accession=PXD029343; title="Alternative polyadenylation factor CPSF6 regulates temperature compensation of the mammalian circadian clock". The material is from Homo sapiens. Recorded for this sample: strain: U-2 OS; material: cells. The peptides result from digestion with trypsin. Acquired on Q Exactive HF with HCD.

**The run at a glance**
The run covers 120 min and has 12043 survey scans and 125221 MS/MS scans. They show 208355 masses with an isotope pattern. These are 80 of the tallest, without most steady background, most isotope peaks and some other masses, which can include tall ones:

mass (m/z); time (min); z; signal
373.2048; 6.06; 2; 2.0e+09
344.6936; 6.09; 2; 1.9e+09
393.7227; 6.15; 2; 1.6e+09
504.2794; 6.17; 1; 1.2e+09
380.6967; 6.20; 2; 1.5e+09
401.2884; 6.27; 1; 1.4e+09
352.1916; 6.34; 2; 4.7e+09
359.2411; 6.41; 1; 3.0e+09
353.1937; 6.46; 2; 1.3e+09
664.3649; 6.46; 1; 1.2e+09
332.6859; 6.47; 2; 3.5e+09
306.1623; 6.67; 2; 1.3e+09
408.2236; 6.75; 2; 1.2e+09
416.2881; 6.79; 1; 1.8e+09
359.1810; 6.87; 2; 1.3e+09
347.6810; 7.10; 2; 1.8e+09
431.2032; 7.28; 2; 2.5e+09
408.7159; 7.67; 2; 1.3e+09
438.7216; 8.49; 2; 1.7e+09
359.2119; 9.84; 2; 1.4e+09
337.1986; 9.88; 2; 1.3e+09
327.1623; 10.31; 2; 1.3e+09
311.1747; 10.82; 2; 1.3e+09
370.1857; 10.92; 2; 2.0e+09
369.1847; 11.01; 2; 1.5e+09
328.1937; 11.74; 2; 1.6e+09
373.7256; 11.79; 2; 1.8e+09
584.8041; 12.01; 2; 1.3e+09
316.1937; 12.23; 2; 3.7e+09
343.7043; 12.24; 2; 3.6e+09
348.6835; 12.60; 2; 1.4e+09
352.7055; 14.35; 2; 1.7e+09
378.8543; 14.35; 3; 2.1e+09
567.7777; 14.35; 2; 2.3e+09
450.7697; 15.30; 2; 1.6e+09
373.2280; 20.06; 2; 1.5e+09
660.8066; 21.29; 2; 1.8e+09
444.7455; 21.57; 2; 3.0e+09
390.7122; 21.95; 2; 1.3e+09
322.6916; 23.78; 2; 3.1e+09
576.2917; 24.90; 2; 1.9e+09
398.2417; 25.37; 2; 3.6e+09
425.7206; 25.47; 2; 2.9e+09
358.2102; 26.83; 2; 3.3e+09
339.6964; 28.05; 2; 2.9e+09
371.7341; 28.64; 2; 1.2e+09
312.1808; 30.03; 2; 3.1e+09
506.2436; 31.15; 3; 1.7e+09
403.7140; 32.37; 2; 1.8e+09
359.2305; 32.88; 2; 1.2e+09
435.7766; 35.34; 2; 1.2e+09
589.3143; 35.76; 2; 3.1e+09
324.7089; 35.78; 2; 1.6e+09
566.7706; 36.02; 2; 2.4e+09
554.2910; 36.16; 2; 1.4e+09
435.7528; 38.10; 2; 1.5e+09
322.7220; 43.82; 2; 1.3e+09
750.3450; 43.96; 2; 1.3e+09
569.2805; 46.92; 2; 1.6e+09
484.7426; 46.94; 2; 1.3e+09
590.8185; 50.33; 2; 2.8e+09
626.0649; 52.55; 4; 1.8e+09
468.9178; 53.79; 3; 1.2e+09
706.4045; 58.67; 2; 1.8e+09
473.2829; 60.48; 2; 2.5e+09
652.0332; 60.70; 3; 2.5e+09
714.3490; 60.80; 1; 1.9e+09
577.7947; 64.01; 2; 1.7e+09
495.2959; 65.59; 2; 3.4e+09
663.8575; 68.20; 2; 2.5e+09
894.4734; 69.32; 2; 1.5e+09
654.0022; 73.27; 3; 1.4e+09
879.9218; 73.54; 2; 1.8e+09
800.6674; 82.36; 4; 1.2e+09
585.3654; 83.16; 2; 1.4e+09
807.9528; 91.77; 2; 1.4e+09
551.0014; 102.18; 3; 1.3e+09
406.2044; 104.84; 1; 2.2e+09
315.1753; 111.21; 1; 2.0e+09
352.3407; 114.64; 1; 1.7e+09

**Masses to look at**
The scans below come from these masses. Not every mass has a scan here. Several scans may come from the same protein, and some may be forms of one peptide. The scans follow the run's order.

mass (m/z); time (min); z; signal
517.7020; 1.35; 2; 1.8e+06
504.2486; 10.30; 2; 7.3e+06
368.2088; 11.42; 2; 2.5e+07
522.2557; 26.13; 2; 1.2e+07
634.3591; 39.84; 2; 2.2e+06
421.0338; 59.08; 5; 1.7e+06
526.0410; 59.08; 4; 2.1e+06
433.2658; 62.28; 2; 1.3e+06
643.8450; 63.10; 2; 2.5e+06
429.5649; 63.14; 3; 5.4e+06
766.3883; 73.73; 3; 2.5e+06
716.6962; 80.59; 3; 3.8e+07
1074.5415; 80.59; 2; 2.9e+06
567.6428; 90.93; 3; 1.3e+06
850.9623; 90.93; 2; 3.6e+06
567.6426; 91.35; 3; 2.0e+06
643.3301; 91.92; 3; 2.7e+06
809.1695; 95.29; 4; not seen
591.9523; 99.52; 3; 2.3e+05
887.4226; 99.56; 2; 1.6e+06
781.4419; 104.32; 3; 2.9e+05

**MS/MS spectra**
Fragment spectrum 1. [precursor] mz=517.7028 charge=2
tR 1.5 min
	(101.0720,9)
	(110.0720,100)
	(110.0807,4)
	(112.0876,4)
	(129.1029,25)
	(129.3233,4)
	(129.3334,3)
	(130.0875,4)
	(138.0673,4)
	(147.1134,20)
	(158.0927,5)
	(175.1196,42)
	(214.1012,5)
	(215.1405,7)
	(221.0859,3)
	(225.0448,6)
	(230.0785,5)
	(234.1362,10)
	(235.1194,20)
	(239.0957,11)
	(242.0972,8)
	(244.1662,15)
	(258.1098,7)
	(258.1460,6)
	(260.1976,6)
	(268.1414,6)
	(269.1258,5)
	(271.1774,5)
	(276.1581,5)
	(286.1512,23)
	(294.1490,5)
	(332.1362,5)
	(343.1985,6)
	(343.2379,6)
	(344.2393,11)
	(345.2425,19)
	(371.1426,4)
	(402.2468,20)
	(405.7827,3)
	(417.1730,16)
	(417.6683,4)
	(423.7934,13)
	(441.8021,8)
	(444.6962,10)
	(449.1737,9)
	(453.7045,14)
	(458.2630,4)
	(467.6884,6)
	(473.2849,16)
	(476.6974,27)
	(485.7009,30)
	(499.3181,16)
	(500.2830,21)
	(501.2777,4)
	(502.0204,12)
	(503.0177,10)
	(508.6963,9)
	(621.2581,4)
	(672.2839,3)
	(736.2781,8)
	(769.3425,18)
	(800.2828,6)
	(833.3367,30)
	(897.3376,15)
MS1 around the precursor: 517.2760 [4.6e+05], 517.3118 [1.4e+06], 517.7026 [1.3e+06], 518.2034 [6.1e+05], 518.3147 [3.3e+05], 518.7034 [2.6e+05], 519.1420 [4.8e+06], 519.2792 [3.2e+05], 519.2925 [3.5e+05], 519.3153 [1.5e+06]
Assignments:
m/z 147.1134: y1
m/z 294.1490: y2
m/z 800.2828: y6
m/z 897.3376: y7
m/z 449.1737: y7 2+
m/z 235.1194: b2
m/z 129.1029: y1-H2O
m/z 130.0875: y1-NH3
m/z 621.2581: y5-CH4SO
m/z 833.3367: y7-CH4SO
m/z 417.1730: y7-CH4SO 2+
m/z 332.1362: b3-H2O
m/z 485.7009: prec-CH4SO 2+
m/z 508.6963: prec-H2O 2+
m/z 110.0720: immonium H
Best match: HPDDEM(+15.99)M(+15.99)K
Probability correct: 0.99

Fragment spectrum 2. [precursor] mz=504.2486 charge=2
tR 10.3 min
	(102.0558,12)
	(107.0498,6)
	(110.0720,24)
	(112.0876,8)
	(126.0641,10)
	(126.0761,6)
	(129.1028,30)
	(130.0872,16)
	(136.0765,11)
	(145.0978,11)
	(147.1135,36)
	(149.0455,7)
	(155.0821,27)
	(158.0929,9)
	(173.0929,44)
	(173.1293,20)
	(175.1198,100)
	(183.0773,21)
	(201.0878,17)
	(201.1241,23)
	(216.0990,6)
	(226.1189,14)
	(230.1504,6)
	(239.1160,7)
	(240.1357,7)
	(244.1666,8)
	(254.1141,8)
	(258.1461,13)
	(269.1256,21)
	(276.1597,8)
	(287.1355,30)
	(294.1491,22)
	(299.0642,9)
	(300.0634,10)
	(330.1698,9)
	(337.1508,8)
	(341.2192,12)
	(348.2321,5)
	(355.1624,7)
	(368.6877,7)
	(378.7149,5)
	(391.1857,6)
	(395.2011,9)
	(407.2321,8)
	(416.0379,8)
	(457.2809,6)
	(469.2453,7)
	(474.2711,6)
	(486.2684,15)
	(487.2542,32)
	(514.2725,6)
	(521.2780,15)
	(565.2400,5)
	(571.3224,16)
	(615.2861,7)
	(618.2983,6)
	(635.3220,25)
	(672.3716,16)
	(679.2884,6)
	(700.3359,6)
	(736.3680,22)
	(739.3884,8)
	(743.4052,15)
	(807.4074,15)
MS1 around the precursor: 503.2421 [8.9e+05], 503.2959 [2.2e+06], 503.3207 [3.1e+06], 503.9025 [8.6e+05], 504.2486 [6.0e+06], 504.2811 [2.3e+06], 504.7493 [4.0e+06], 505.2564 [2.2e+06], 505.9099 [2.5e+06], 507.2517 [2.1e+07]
Assignments:
m/z 147.1135: y1
m/z 294.1491: y2
m/z 407.2321: y3
m/z 521.2780: y4
m/z 635.3220: y5
m/z 736.3680: y6
m/z 368.6877: y6 2+
m/z 807.4074: y7
m/z 201.0878: b2
m/z 129.1028: y1-H2O
m/z 130.0872: y1-NH3
m/z 230.1504: y2-CH4SO
m/z 457.2809: y4-CH4SO
m/z 571.3224: y5-CH4SO
m/z 618.2983: y5-NH3
m/z 672.3716: y6-CH4SO
m/z 743.4052: y7-CH4SO
m/z 395.2011: y7-H2O 2+
m/z 183.0773: b2-H2O
m/z 254.1141: b3-H2O
m/z 355.1624: b4-H2O
m/z 102.0558: a1
m/z 173.0929: a2
m/z 269.1256: internal ATN-H2O
m/z 287.1355: internal ATN
Best match: EAATNNLM(+15.99)K
Probability correct: 0.99

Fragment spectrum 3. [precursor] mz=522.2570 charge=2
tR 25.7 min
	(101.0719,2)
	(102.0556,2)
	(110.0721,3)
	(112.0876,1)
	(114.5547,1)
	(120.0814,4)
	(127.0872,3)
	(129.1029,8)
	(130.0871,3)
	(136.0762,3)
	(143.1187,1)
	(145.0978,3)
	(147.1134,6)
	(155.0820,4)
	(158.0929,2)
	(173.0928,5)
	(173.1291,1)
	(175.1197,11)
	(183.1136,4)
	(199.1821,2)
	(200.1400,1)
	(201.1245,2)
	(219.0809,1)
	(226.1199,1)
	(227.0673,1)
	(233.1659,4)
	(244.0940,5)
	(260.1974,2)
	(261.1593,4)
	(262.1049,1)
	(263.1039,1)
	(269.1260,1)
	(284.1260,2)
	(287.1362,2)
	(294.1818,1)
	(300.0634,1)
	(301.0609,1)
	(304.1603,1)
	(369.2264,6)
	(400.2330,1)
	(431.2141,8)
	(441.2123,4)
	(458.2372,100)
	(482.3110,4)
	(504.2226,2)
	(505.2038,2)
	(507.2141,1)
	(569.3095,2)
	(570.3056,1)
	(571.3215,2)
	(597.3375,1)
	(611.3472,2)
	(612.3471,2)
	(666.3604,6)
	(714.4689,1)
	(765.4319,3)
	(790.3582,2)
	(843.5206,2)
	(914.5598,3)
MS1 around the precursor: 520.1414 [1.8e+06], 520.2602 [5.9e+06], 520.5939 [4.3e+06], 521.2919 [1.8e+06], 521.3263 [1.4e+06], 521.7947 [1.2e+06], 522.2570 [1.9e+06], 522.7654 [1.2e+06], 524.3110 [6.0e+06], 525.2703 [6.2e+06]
Assignments:
m/z 147.1134: y1
m/z 790.3582: y7
m/z 155.0820: b2
m/z 129.1029: y1-H2O
m/z 130.0871: y1-NH3
m/z 127.0872: a2
Best match: GPVDDINADK
Probability correct: 0.90

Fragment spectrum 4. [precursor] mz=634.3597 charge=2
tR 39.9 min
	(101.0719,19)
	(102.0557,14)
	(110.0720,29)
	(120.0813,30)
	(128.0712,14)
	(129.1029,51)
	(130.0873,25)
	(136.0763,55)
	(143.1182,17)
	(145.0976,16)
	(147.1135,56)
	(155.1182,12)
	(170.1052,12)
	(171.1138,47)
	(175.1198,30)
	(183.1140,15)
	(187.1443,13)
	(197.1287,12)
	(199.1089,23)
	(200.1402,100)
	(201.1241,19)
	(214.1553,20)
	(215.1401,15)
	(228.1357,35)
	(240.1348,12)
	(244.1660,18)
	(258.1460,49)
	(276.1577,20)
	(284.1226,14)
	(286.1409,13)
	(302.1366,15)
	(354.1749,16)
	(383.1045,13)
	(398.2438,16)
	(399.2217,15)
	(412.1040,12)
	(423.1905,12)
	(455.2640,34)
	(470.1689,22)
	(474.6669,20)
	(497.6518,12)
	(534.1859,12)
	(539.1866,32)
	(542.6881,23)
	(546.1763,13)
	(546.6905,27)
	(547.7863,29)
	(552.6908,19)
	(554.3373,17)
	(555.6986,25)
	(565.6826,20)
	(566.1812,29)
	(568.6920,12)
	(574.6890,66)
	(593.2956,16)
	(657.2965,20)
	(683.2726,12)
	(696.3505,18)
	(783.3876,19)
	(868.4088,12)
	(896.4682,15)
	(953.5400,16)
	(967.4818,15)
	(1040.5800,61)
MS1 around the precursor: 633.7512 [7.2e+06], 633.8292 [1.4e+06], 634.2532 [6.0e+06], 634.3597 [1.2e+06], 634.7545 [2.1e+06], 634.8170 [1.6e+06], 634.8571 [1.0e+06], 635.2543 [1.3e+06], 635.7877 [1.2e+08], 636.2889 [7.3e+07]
Assignments:
m/z 147.1135: y1
m/z 244.1660: y2
m/z 398.2438: y4
m/z 455.2640: y5
m/z 554.3373: y6
m/z 953.5400: y10
m/z 1040.5800: y11
m/z 228.1357: b2
m/z 129.1029: y1-H2O
m/z 130.0873: y1-NH3
m/z 200.1402: a2
m/z 101.0719: immonium Q
Best match: NISSAQIVGPGPK
Probability correct: 0.99

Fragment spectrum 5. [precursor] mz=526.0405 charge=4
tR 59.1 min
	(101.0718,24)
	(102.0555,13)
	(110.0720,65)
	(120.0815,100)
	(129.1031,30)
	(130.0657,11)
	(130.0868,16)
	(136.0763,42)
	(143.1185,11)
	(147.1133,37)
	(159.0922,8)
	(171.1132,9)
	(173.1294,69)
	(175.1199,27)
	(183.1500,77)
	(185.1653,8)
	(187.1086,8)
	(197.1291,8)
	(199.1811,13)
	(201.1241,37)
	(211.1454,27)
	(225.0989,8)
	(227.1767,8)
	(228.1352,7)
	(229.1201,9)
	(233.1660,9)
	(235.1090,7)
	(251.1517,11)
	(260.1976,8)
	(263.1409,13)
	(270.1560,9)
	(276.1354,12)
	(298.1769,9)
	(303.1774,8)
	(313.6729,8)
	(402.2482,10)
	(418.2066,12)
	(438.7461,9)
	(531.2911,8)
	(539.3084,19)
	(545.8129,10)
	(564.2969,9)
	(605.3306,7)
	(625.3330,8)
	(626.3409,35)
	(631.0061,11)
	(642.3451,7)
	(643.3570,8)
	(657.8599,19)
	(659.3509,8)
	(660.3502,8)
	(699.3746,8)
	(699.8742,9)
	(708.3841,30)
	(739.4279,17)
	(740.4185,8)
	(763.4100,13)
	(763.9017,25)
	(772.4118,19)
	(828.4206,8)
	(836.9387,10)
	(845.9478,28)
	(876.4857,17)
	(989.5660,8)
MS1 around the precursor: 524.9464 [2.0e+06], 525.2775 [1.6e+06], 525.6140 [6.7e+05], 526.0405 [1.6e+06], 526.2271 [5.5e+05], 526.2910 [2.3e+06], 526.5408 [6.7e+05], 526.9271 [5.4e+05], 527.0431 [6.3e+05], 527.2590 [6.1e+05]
Assignments:
m/z 175.1199: y1
m/z 402.2482: y3
m/z 539.3084: y4
m/z 270.1560: y4 2+
m/z 626.3409: y5
m/z 313.6729: y5 2+
m/z 739.4279: y6
m/z 876.4857: y7
m/z 438.7461: y7 2+
m/z 989.5660: y8
m/z 545.8129: y9 2+
m/z 657.8599: y11 2+
m/z 708.3841: y12 2+
m/z 772.4118: y13 2+
m/z 845.9478: y14 2+
m/z 564.2969: y14 3+
m/z 631.0061: y16 3+
m/z 211.1454: b2
m/z 298.1769: b3
m/z 699.3746: y12-H2O 2+
m/z 699.8742: y12-NH3 2+
m/z 763.4100: y13-H2O 2+
m/z 763.9017: y13-NH3 2+
m/z 836.9387: y14-H2O 2+
m/z 183.1500: a2
m/z 173.1294: internal LS-CO
m/z 201.1241: internal LS
m/z 225.0989: internal SH
m/z 228.1352: internal LN
m/z 251.1517: internal LH
m/z 276.1354: internal FQ
m/z 101.0718: immonium Q
m/z 110.0720: immonium H
m/z 120.0815: immonium F
Best match: PLSLFQTSHTLHLSHLNR
Probability correct: 0.99

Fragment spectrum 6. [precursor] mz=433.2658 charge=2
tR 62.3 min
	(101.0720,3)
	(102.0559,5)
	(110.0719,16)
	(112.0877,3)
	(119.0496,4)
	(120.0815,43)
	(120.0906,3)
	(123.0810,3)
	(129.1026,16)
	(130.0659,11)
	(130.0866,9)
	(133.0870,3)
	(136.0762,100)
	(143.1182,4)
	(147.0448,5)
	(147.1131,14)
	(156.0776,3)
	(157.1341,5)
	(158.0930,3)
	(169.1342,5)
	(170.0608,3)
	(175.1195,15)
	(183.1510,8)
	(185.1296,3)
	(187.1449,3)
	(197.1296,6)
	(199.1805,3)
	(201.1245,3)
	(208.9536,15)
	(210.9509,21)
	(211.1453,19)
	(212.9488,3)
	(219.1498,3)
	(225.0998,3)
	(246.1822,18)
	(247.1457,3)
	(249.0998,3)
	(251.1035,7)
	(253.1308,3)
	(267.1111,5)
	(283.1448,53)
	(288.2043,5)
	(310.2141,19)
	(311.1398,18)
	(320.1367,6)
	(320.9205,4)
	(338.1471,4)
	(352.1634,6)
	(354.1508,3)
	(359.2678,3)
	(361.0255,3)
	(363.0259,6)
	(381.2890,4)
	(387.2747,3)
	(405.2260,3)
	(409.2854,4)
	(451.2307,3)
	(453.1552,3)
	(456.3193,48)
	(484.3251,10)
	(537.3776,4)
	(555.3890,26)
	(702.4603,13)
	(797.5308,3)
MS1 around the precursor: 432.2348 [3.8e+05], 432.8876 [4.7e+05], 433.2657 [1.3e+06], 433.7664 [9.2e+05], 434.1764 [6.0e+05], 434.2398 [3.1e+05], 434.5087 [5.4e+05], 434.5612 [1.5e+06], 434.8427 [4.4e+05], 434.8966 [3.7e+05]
Assignments:
m/z 147.1131: y1
m/z 246.1822: y2
m/z 359.2678: y3
m/z 456.3193: y4
m/z 555.3890: y5
m/z 702.4603: y6
m/z 311.1398: b2
m/z 129.1026: y1-H2O
m/z 130.0866: y1-NH3
m/z 283.1448: a2
m/z 169.1342: internal VP-CO
m/z 183.1510: internal PL-CO
m/z 197.1296: internal VP
m/z 211.1453: internal PL
m/z 219.1498: internal FV-CO
m/z 247.1457: internal FV
m/z 310.2141: internal VPL
m/z 409.2854: internal VPLV
m/z 120.0815: immonium F
m/z 136.0762: immonium Y
Best match: YFVPLVK
Probability correct: 0.99

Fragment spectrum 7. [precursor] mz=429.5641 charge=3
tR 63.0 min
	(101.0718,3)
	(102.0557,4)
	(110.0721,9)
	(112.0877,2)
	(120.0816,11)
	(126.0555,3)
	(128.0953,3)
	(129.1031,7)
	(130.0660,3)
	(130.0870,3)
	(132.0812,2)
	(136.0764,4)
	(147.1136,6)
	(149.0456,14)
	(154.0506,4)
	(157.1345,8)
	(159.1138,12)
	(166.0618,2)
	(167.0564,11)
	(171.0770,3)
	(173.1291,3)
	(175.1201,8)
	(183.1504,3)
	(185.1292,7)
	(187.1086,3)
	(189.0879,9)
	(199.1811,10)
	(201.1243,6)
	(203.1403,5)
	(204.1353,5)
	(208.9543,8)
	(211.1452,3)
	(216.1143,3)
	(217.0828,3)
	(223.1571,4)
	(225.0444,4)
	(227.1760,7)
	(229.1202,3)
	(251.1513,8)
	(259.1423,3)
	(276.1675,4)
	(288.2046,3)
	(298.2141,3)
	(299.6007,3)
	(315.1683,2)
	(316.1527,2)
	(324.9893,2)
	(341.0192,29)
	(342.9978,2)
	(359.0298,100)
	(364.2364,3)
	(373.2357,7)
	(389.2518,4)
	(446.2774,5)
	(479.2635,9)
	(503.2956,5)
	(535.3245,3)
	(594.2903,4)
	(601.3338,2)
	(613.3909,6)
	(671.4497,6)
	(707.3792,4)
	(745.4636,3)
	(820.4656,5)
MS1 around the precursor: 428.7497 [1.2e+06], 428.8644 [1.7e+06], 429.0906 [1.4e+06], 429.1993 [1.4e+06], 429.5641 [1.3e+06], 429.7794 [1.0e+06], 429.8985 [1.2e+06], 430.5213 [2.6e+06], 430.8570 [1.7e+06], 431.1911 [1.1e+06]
Assignments:
m/z 147.1136: y1
m/z 204.1353: y2
m/z 479.2635: y4
m/z 594.2903: y5
m/z 707.3792: y6
m/z 820.4656: y7
m/z 217.0828: b2
m/z 129.1031: y1-H2O
m/z 130.0870: y1-NH3
m/z 187.1086: y2-NH3
m/z 315.1683: y3-NH3
m/z 189.0879: a2
m/z 101.0718: immonium Q
m/z 102.0557: immonium E
m/z 110.0721: immonium H
m/z 120.0816: immonium F
Best match: SELHLLDFQGK
Probability correct: 0.99

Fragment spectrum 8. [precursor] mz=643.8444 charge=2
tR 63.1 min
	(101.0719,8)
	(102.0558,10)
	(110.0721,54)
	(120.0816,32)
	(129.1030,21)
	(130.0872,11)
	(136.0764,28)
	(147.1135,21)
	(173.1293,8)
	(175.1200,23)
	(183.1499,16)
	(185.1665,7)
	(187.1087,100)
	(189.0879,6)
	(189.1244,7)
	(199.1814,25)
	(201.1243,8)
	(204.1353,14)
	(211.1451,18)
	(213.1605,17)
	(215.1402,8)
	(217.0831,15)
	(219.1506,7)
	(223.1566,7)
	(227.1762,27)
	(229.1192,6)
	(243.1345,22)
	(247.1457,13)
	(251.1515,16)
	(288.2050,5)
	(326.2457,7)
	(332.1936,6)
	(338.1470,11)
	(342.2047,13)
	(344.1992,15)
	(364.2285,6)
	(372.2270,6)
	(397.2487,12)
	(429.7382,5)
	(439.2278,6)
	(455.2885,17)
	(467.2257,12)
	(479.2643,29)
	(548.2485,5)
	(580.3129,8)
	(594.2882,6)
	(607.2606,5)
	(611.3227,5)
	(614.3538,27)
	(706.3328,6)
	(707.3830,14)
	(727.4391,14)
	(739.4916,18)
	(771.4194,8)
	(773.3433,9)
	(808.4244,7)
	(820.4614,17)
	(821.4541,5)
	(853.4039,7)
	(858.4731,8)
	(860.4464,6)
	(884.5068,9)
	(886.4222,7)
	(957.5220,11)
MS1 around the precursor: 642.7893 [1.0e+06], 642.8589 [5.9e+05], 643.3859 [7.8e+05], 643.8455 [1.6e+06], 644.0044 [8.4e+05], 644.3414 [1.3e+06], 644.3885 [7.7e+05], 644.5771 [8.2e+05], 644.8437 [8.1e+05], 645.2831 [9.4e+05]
The same neutral mass as scan 7, at another charge and at about the same time. The peaks in common include scan 7's b2, y1, y2, y4, y5, y6 and y7.
Assignments:
m/z 147.1135: y1
m/z 204.1353: y2
m/z 332.1936: y3
m/z 479.2643: y4
m/z 594.2882: y5
m/z 707.3830: y6
m/z 820.4614: y7
m/z 957.5220: y8
m/z 217.0831: b2
m/z 467.2257: b4
m/z 580.3129: b5
m/z 808.4244: b7
m/z 129.1030: y1-H2O
m/z 130.0872: y1-NH3
m/z 187.1087: y2-NH3
m/z 189.0879: a2
m/z 342.2047: internal LLD
m/z 101.0719: immonium Q
m/z 102.0558: immonium E
m/z 110.0721: immonium H
m/z 120.0816: immonium F
Best match: SELHLLDFQGK
Probability correct: 0.99

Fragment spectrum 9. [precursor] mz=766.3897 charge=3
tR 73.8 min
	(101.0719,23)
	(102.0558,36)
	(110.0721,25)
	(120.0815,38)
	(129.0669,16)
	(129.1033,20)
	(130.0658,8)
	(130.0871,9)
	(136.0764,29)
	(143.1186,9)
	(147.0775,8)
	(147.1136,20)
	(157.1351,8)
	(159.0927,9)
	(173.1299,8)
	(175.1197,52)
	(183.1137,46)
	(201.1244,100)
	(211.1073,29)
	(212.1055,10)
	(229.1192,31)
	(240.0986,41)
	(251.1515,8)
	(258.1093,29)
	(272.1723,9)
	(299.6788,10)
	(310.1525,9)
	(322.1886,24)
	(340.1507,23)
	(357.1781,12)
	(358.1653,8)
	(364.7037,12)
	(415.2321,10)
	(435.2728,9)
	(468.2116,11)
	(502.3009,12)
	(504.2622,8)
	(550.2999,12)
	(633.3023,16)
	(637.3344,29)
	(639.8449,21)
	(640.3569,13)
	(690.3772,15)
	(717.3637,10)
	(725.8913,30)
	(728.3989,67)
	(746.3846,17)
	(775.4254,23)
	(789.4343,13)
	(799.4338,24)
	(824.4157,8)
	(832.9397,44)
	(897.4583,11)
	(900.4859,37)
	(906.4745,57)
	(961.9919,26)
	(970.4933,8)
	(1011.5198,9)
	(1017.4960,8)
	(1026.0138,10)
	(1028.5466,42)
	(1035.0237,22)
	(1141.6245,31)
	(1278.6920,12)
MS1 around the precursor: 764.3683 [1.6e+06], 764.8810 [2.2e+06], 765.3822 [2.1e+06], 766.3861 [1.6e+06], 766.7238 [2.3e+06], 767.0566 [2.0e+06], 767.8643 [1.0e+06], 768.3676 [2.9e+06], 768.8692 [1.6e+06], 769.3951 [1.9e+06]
Assignments:
m/z 175.1197: y1
m/z 502.3009: y4
m/z 728.3989: y6
m/z 364.7037: y6 2+
m/z 799.4338: y7
m/z 900.4859: y8
m/z 1028.5466: y9
m/z 1141.6245: y10
m/z 1278.6920: y11
m/z 639.8449: y11 2+
m/z 690.3772: y12 2+
m/z 725.8913: y13 2+
m/z 775.4254: y14 2+
m/z 832.9397: y15 2+
m/z 906.4745: y16 2+
m/z 970.4933: y17 2+
m/z 1035.0237: y18 2+
m/z 229.1192: b2
m/z 358.1653: b3
m/z 1011.5198: y9-NH3
m/z 824.4157: y15-NH3 2+
m/z 897.4583: y16-H2O 2+
m/z 961.9919: y17-NH3 2+
m/z 1026.0138: y18-H2O 2+
m/z 211.1073: b2-H2O
m/z 340.1507: b3-H2O
m/z 468.2116: b4-H2O
m/z 102.0558: a1
m/z 201.1244: a2
m/z 240.0986: internal EQ-H2O
m/z 251.1515: internal HL
m/z 258.1093: internal EQ
m/z 310.1525: internal ATH
m/z 357.1781: internal VEQ
m/z 101.0719: immonium Q
m/z 110.0721: immonium H
m/z 120.0815: immonium F
Best match: EVEQFDVATHLQTAPELVDR
Probability correct: 0.99

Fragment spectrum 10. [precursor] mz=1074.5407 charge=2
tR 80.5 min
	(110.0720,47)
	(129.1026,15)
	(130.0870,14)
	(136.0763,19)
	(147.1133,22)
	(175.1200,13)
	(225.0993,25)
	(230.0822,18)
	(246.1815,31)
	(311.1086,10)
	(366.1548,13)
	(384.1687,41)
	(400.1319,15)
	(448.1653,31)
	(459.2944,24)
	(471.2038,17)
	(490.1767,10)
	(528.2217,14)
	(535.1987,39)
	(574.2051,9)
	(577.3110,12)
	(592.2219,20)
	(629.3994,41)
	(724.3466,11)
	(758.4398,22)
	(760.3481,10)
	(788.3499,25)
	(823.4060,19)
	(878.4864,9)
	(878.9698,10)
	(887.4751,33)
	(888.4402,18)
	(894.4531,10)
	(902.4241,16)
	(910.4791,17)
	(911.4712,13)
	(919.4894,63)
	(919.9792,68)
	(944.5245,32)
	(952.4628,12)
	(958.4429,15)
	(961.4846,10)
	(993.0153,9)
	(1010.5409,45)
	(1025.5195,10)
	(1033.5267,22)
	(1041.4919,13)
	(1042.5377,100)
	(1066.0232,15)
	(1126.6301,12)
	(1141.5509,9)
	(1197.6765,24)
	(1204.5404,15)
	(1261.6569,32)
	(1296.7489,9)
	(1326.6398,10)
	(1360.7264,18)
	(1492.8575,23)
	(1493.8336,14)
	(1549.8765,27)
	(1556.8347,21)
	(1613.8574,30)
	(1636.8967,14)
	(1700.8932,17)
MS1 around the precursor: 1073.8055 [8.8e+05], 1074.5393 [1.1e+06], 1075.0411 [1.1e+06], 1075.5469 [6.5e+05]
Assignments:
m/z 147.1133: y1
m/z 246.1815: y2
m/z 459.2944: y4
m/z 629.3994: y6
m/z 758.4398: y7
m/z 944.5245: y8
m/z 1261.6569: y11
m/z 1360.7264: y12
m/z 1556.8347: y14
m/z 1613.8574: y15
m/z 1700.8932: y16
m/z 919.4894: y17 2+
m/z 993.0153: y18 2+
m/z 311.1086: b2
m/z 448.1653: b3
m/z 535.1987: b4
m/z 592.2219: b5
m/z 788.3499: b7
m/z 958.4429: b9
m/z 1204.5404: b11
m/z 760.3481: b13 2+
m/z 902.4241: b16 2+
m/z 129.1026: y1-H2O
m/z 130.0870: y1-NH3
m/z 1126.6301: y10-CH4SO
m/z 1492.8575: y14-CH4SO
m/z 1549.8765: y15-CH4SO
m/z 910.4791: y17-H2O 2+
m/z 384.1687: b3-CH4SO
m/z 528.2217: b5-CH4SO
m/z 574.2051: b5-H2O
m/z 724.3466: b7-CH4SO
m/z 823.4060: b8-CH4SO
m/z 894.4531: b9-CH4SO
m/z 1041.4919: b10-CH4SO
m/z 1326.6398: b12-CH4SO
m/z 1042.5377: prec-CH4SO 2+
m/z 1066.0232: prec-NH3 2+
m/z 225.0993: internal HS
m/z 110.0720: immonium H
m/z 136.0763: immonium Y
Best match: YM(+15.99)HSGPVVAM(+15.99)VWEGLNVVK
Probability correct: 0.99

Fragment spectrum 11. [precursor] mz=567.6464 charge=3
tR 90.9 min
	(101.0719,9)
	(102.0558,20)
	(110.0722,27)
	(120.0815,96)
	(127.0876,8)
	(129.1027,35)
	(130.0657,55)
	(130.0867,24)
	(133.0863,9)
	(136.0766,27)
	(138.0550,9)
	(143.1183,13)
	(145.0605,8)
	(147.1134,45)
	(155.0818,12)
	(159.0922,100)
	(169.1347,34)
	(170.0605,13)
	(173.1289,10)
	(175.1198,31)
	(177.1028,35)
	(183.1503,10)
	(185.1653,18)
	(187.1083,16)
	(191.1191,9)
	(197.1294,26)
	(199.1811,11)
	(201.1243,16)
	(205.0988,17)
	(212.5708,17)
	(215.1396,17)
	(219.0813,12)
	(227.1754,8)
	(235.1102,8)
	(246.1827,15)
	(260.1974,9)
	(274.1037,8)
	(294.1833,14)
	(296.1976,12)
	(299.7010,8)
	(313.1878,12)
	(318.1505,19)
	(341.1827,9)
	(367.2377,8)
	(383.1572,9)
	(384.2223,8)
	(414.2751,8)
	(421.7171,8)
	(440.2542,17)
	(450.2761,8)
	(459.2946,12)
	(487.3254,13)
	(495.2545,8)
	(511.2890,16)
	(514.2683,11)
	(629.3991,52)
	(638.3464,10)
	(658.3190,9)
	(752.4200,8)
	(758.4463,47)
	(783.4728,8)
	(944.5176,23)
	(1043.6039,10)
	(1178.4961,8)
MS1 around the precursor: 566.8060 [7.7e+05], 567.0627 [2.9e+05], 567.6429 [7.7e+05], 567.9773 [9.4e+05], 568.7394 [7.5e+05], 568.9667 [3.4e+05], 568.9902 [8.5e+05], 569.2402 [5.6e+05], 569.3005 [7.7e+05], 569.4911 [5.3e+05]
Compared with scan 10, the neutral mass is about 447.15 Da lighter. The peaks in common include that scan's y1, y2, y4, y6, y7 and y8. Moved by the same mass: that scan's b9 to 511.2890 (b6 here).
Assignments:
m/z 147.1134: y1
m/z 246.1827: y2
m/z 173.1289: y3 2+
m/z 459.2946: y4
m/z 629.3991: y6
m/z 758.4463: y7
m/z 944.5176: y8
m/z 1043.6039: y9
m/z 145.0605: b2
m/z 341.1827: b4
m/z 440.2542: b5
m/z 511.2890: b6
m/z 658.3190: b7
m/z 129.1027: y1-H2O
m/z 130.0867: y1-NH3
m/z 313.1878: a4
m/z 296.1976: internal PVV
m/z 318.1505: internal VAM(+15.99)
m/z 367.2377: internal PVVA
m/z 384.2223: internal GLNV
m/z 514.2683: internal PVVAM(+15.99)
m/z 102.0558: immonium E
m/z 159.0922: immonium W
Best match: SGPVVAM(+15.99)VWEGLNVVK
Probability correct: 0.99

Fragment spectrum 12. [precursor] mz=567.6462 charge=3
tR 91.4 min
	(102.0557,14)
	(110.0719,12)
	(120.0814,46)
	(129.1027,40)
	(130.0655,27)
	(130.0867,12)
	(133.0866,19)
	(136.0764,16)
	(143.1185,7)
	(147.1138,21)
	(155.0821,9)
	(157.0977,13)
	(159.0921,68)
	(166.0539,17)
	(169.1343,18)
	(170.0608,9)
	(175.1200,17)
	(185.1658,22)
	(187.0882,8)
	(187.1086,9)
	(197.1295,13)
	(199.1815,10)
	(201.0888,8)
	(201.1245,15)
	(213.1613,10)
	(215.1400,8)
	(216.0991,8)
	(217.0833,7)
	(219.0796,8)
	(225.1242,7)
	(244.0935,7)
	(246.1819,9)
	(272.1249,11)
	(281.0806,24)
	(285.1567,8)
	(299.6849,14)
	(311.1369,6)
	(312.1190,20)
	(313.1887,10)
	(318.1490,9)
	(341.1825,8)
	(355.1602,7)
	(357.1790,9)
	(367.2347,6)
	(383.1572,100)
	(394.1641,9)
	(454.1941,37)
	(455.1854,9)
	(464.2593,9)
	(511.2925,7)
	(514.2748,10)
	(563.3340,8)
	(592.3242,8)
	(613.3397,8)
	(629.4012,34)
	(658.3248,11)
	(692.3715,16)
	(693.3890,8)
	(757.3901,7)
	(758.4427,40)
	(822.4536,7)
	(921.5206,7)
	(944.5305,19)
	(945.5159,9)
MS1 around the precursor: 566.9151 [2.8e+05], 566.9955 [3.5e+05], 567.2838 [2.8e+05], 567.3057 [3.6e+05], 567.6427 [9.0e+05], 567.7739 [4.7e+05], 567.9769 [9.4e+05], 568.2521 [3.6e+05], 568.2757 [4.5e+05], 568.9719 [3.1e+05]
The same precursor as scan 11. The peaks in common include that scan's b4, b6, b7, y1, y2, y6, y7 and y8.
Assignments:
m/z 147.1138: y1
m/z 246.1819: y2
m/z 629.4012: y6
m/z 758.4427: y7
m/z 944.5305: y8
m/z 341.1825: b4
m/z 511.2925: b6
m/z 658.3248: b7
m/z 757.3901: b8
m/z 129.1027: y1-H2O
m/z 130.0867: y1-NH3
m/z 313.1887: a4
m/z 285.1567: internal GLN
m/z 318.1490: internal VAM(+15.99)
m/z 367.2347: internal PVVA
m/z 514.2748: internal PVVAM(+15.99)
m/z 613.3397: internal PVVAM(+15.99)V
m/z 102.0557: immonium E
m/z 159.0921: immonium W
Best match: SGPVVAM(+15.99)VWEGLNVVK
Probability correct: 0.99

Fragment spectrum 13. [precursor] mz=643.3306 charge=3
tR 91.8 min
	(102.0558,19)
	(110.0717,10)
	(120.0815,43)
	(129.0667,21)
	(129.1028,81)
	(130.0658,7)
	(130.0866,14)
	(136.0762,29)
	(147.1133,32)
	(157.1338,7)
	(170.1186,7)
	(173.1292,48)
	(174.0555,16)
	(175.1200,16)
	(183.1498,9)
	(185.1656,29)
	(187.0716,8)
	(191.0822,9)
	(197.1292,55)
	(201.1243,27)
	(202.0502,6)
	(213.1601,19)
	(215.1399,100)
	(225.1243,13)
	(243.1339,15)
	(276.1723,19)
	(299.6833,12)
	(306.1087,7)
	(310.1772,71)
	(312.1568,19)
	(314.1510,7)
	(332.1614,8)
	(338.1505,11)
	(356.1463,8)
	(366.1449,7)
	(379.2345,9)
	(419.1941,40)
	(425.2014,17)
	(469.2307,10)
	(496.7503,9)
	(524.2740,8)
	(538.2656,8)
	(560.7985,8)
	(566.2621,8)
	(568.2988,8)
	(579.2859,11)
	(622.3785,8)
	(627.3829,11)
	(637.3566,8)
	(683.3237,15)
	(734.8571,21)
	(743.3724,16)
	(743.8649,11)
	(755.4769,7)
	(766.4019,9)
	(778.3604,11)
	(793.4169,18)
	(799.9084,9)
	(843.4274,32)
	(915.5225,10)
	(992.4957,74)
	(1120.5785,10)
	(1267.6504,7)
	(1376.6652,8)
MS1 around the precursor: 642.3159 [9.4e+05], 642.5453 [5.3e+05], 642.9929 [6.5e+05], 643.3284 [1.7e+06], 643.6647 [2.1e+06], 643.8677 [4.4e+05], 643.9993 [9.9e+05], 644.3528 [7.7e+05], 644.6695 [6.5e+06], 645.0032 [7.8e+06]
Assignments:
m/z 147.1133: y1
m/z 310.1772: y2
m/z 425.2014: y3
m/z 524.2740: y4
m/z 637.3566: y5
m/z 766.4019: y6
m/z 992.4957: y8
m/z 496.7503: y8 2+
m/z 1120.5785: y9
m/z 560.7985: y9 2+
m/z 1267.6504: y10
m/z 743.3724: y11 2+
m/z 799.9084: y12 2+
m/z 843.4274: y13 2+
m/z 243.1339: b2
m/z 129.1028: y1-H2O
m/z 130.0866: y1-NH3
m/z 734.8571: y11-NH3 2+
m/z 225.1243: b2-H2O
m/z 312.1568: b3-H2O
m/z 102.0558: a1
m/z 215.1399: a2
m/z 173.1292: internal IS-CO
m/z 185.1656: internal LV-CO
m/z 201.1243: internal IS
m/z 213.1601: internal LV
m/z 276.1723: internal FK
m/z 332.1614: internal LW(+31.99)
m/z 338.1505: internal W(+31.99)F-CO
m/z 356.1463: internal PEE
m/z 366.1449: internal W(+31.99)F
m/z 419.1941: internal SLW(+31.99)
m/z 469.2307: internal PEEL
m/z 566.2621: internal SLW(+31.99)F
m/z 568.2988: internal PEELV
m/z 683.3237: internal PEELVD
m/z 120.0815: immonium F
m/z 136.0762: immonium Y
Best match: EISLW(+31.99)FKPEELVDYK
Probability correct: 0.90

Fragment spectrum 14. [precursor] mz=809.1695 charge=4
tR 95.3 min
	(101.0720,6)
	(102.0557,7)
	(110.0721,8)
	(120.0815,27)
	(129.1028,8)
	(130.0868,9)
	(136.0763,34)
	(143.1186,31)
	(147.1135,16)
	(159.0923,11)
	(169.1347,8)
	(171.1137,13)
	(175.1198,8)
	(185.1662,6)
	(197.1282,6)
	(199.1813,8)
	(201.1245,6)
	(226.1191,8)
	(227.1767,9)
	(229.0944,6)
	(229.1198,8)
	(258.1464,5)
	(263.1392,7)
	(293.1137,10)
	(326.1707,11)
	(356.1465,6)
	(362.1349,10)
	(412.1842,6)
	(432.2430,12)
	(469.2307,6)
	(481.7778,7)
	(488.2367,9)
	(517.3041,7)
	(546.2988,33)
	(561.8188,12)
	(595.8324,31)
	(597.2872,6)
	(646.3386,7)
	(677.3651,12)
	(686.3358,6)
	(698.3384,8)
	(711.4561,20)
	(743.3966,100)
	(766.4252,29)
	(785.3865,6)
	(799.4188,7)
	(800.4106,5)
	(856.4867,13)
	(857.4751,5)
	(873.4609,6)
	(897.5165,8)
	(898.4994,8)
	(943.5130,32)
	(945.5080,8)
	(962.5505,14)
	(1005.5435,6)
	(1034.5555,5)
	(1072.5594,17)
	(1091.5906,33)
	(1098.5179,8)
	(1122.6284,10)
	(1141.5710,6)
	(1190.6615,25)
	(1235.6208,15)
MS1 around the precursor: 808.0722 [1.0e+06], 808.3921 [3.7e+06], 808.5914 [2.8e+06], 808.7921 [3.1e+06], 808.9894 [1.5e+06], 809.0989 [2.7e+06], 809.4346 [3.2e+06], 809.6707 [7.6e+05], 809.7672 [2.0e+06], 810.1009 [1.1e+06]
Assignments:
m/z 175.1198: y1
m/z 711.4561: y6
m/z 897.5165: y8
m/z 1122.6284: y10
m/z 561.8188: y10 2+
m/z 258.1464: b2
m/z 686.3358: b6
m/z 799.4188: b7
m/z 898.4994: b8
m/z 1141.5710: b11
m/z 101.0720: immonium Q
m/z 102.0557: immonium E
m/z 159.0923: immonium W
Best match: KEEEAVLVGGEWSPSLDGLDPQADPQVLVR
Probability correct: 0.90

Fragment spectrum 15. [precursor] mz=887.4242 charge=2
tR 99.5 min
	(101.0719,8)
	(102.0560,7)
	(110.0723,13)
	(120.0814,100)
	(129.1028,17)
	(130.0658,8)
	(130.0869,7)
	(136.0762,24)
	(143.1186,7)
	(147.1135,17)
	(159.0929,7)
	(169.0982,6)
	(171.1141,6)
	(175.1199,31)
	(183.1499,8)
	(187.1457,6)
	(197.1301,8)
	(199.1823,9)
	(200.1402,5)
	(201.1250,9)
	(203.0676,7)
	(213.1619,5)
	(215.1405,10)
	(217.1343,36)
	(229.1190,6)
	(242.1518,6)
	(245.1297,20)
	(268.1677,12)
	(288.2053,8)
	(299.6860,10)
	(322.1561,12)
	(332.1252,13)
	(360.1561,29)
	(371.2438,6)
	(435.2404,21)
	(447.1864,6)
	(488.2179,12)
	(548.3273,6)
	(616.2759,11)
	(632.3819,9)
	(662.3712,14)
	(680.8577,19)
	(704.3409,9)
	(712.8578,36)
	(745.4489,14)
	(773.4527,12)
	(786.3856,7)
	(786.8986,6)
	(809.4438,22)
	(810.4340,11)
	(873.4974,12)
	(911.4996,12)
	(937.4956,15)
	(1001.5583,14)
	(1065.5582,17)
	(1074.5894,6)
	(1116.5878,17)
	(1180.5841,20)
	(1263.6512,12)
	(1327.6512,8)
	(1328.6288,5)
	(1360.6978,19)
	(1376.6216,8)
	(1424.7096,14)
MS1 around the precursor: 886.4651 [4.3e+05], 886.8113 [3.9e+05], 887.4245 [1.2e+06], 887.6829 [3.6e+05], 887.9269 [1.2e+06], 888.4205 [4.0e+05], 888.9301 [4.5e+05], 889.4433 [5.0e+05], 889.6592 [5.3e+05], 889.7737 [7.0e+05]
Assignments:
m/z 175.1199: y1
m/z 322.1561: y2
m/z 435.2404: y3
m/z 548.3273: y4
m/z 662.3712: y5
m/z 809.4438: y6
m/z 937.4956: y7
m/z 1065.5582: y8
m/z 1180.5841: y9
m/z 1327.6512: y10
m/z 1424.7096: y11
m/z 712.8578: y11 2+
m/z 786.3856: y12 2+
m/z 203.0676: b2
m/z 447.1864: b4
m/z 371.2438: y3-CH4SO
m/z 873.4974: y7-CH4SO
m/z 1001.5583: y8-CH4SO
m/z 1116.5878: y9-CH4SO
m/z 1263.6512: y10-CH4SO
m/z 680.8577: y11-CH4SO 2+
m/z 704.3409: y11-NH3 2+
m/z 332.1252: b3-H2O
m/z 217.1343: internal FP-CO
m/z 245.1297: internal FP
m/z 360.1561: internal PFD
m/z 488.2179: internal PFDQ
m/z 616.2759: internal PFDQQ
m/z 101.0719: immonium Q
m/z 120.0814: immonium F
Best match: DSFPFDQQFNILM(+15.99)R
Probability correct: 0.99

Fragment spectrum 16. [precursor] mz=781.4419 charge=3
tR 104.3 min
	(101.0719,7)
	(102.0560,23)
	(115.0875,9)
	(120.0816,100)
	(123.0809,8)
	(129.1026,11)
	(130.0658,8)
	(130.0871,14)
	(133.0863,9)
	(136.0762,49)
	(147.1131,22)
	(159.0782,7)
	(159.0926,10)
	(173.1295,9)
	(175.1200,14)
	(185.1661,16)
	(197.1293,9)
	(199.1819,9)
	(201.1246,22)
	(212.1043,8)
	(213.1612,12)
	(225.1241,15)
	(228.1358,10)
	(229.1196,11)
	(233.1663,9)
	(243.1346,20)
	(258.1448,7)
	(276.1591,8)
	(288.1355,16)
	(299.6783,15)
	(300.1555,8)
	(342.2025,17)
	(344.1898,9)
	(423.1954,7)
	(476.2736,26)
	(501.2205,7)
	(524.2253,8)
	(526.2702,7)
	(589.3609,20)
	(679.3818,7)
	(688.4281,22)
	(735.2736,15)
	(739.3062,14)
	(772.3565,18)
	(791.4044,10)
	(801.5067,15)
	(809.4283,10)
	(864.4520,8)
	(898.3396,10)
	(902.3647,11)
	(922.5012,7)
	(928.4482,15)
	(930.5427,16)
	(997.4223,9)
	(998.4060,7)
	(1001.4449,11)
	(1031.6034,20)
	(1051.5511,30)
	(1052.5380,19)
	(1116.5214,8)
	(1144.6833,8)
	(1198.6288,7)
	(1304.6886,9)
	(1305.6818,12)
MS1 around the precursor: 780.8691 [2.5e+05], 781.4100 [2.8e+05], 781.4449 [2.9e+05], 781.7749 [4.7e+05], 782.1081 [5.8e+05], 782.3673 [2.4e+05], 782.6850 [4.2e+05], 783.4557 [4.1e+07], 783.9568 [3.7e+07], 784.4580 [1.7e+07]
Assignments:
m/z 147.1131: y1
m/z 276.1591: y2
m/z 476.2736: y4
m/z 589.3609: y5
m/z 688.4281: y6
m/z 801.5067: y7
m/z 930.5427: y8
m/z 1031.6034: y9
m/z 1144.6833: y10
m/z 212.1043: b2
m/z 809.4283: b8
m/z 922.5012: b9
m/z 1051.5511: b10
m/z 1198.6288: b11
m/z 129.1026: y1-H2O
m/z 130.0871: y1-NH3
m/z 258.1448: y2-H2O
m/z 130.0658: y2-NH3 2+
m/z 791.4044: b8-H2O
m/z 342.2025: internal ELV
m/z 102.0560: immonium E
m/z 120.0816: immonium F
Best match: NPPVNSLSLEFLTELVISLEK
Probability correct: 0.99

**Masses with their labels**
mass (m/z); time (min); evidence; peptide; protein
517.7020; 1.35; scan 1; HPDDEM(+15.99)M(+15.99)K; CRTAP
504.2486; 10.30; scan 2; EAATNNLM(+15.99)K; PPP2R1B
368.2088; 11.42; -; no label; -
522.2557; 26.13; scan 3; GPVDDINADK; a variant or close relative of IST1
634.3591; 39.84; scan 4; NISSAQIVGPGPK; IST1
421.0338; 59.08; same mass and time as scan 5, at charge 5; PLSLFQTSHTLHLSHLNR; CCAR2
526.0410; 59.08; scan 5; PLSLFQTSHTLHLSHLNR; CCAR2
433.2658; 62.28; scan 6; YFVPLVK; PPP2R1B
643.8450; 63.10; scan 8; SELHLLDFQGK; UTP11
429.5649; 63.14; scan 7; SELHLLDFQGK; UTP11
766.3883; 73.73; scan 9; EVEQFDVATHLQTAPELVDR; UTP11
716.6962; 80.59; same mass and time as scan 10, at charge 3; YM(+15.99)HSGPVVAM(+15.99)VWEGLNVVK; a variant or close relative of NME2
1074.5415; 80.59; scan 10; YM(+15.99)HSGPVVAM(+15.99)VWEGLNVVK; a variant or close relative of NME2
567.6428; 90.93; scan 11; SGPVVAM(+15.99)VWEGLNVVK; NME2 (or a close relative)
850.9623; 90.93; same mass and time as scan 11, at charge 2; SGPVVAM(+15.99)VWEGLNVVK; NME2 (or a close relative)
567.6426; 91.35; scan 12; SGPVVAM(+15.99)VWEGLNVVK; NME2 (or a close relative)
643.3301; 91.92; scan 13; EISLW(+31.99)FKPEELVDYK; NME2
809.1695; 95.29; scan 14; KEEEAVLVGGEWSPSLDGLDPQADPQVLVR; CCAR2
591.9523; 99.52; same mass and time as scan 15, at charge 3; DSFPFDQQFNILM(+15.99)R; CLASP1
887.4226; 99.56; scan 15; DSFPFDQQFNILM(+15.99)R; CLASP1
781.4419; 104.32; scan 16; NPPVNSLSLEFLTELVISLEK; ECI1

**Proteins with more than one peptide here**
- Scans 2 and 6: 2 peptides of Serine/threonine-protein phosphatase 2A 65 kDa regulatory subunit A beta isoform (PPP2R1B, P30154). These scans cover residues 139-145 and 472-480 of its 601 residues.
- Scans 3 and 4: 2 peptides of IST1 homolog (IST1, P53990) or of its close relatives.
- Scans 5 and 14: 2 peptides of Cell cycle and apoptosis regulator protein 2 (CCAR2, Q8N163). These scans cover residues 163-180 and 353-382 of its 923 residues.
- Scans 7, 8 and 9: 2 peptides of Probable U3 small nucleolar RNA-associated protein 11 (UTP11, Q9Y3A2). These scans cover residues 121-131 and 145-164 of its 253 residues.
- Scans 10, 11, 12 and 13: 3 peptides of Nucleoside diphosphate kinase B (NME2, P22392) or of its close relatives.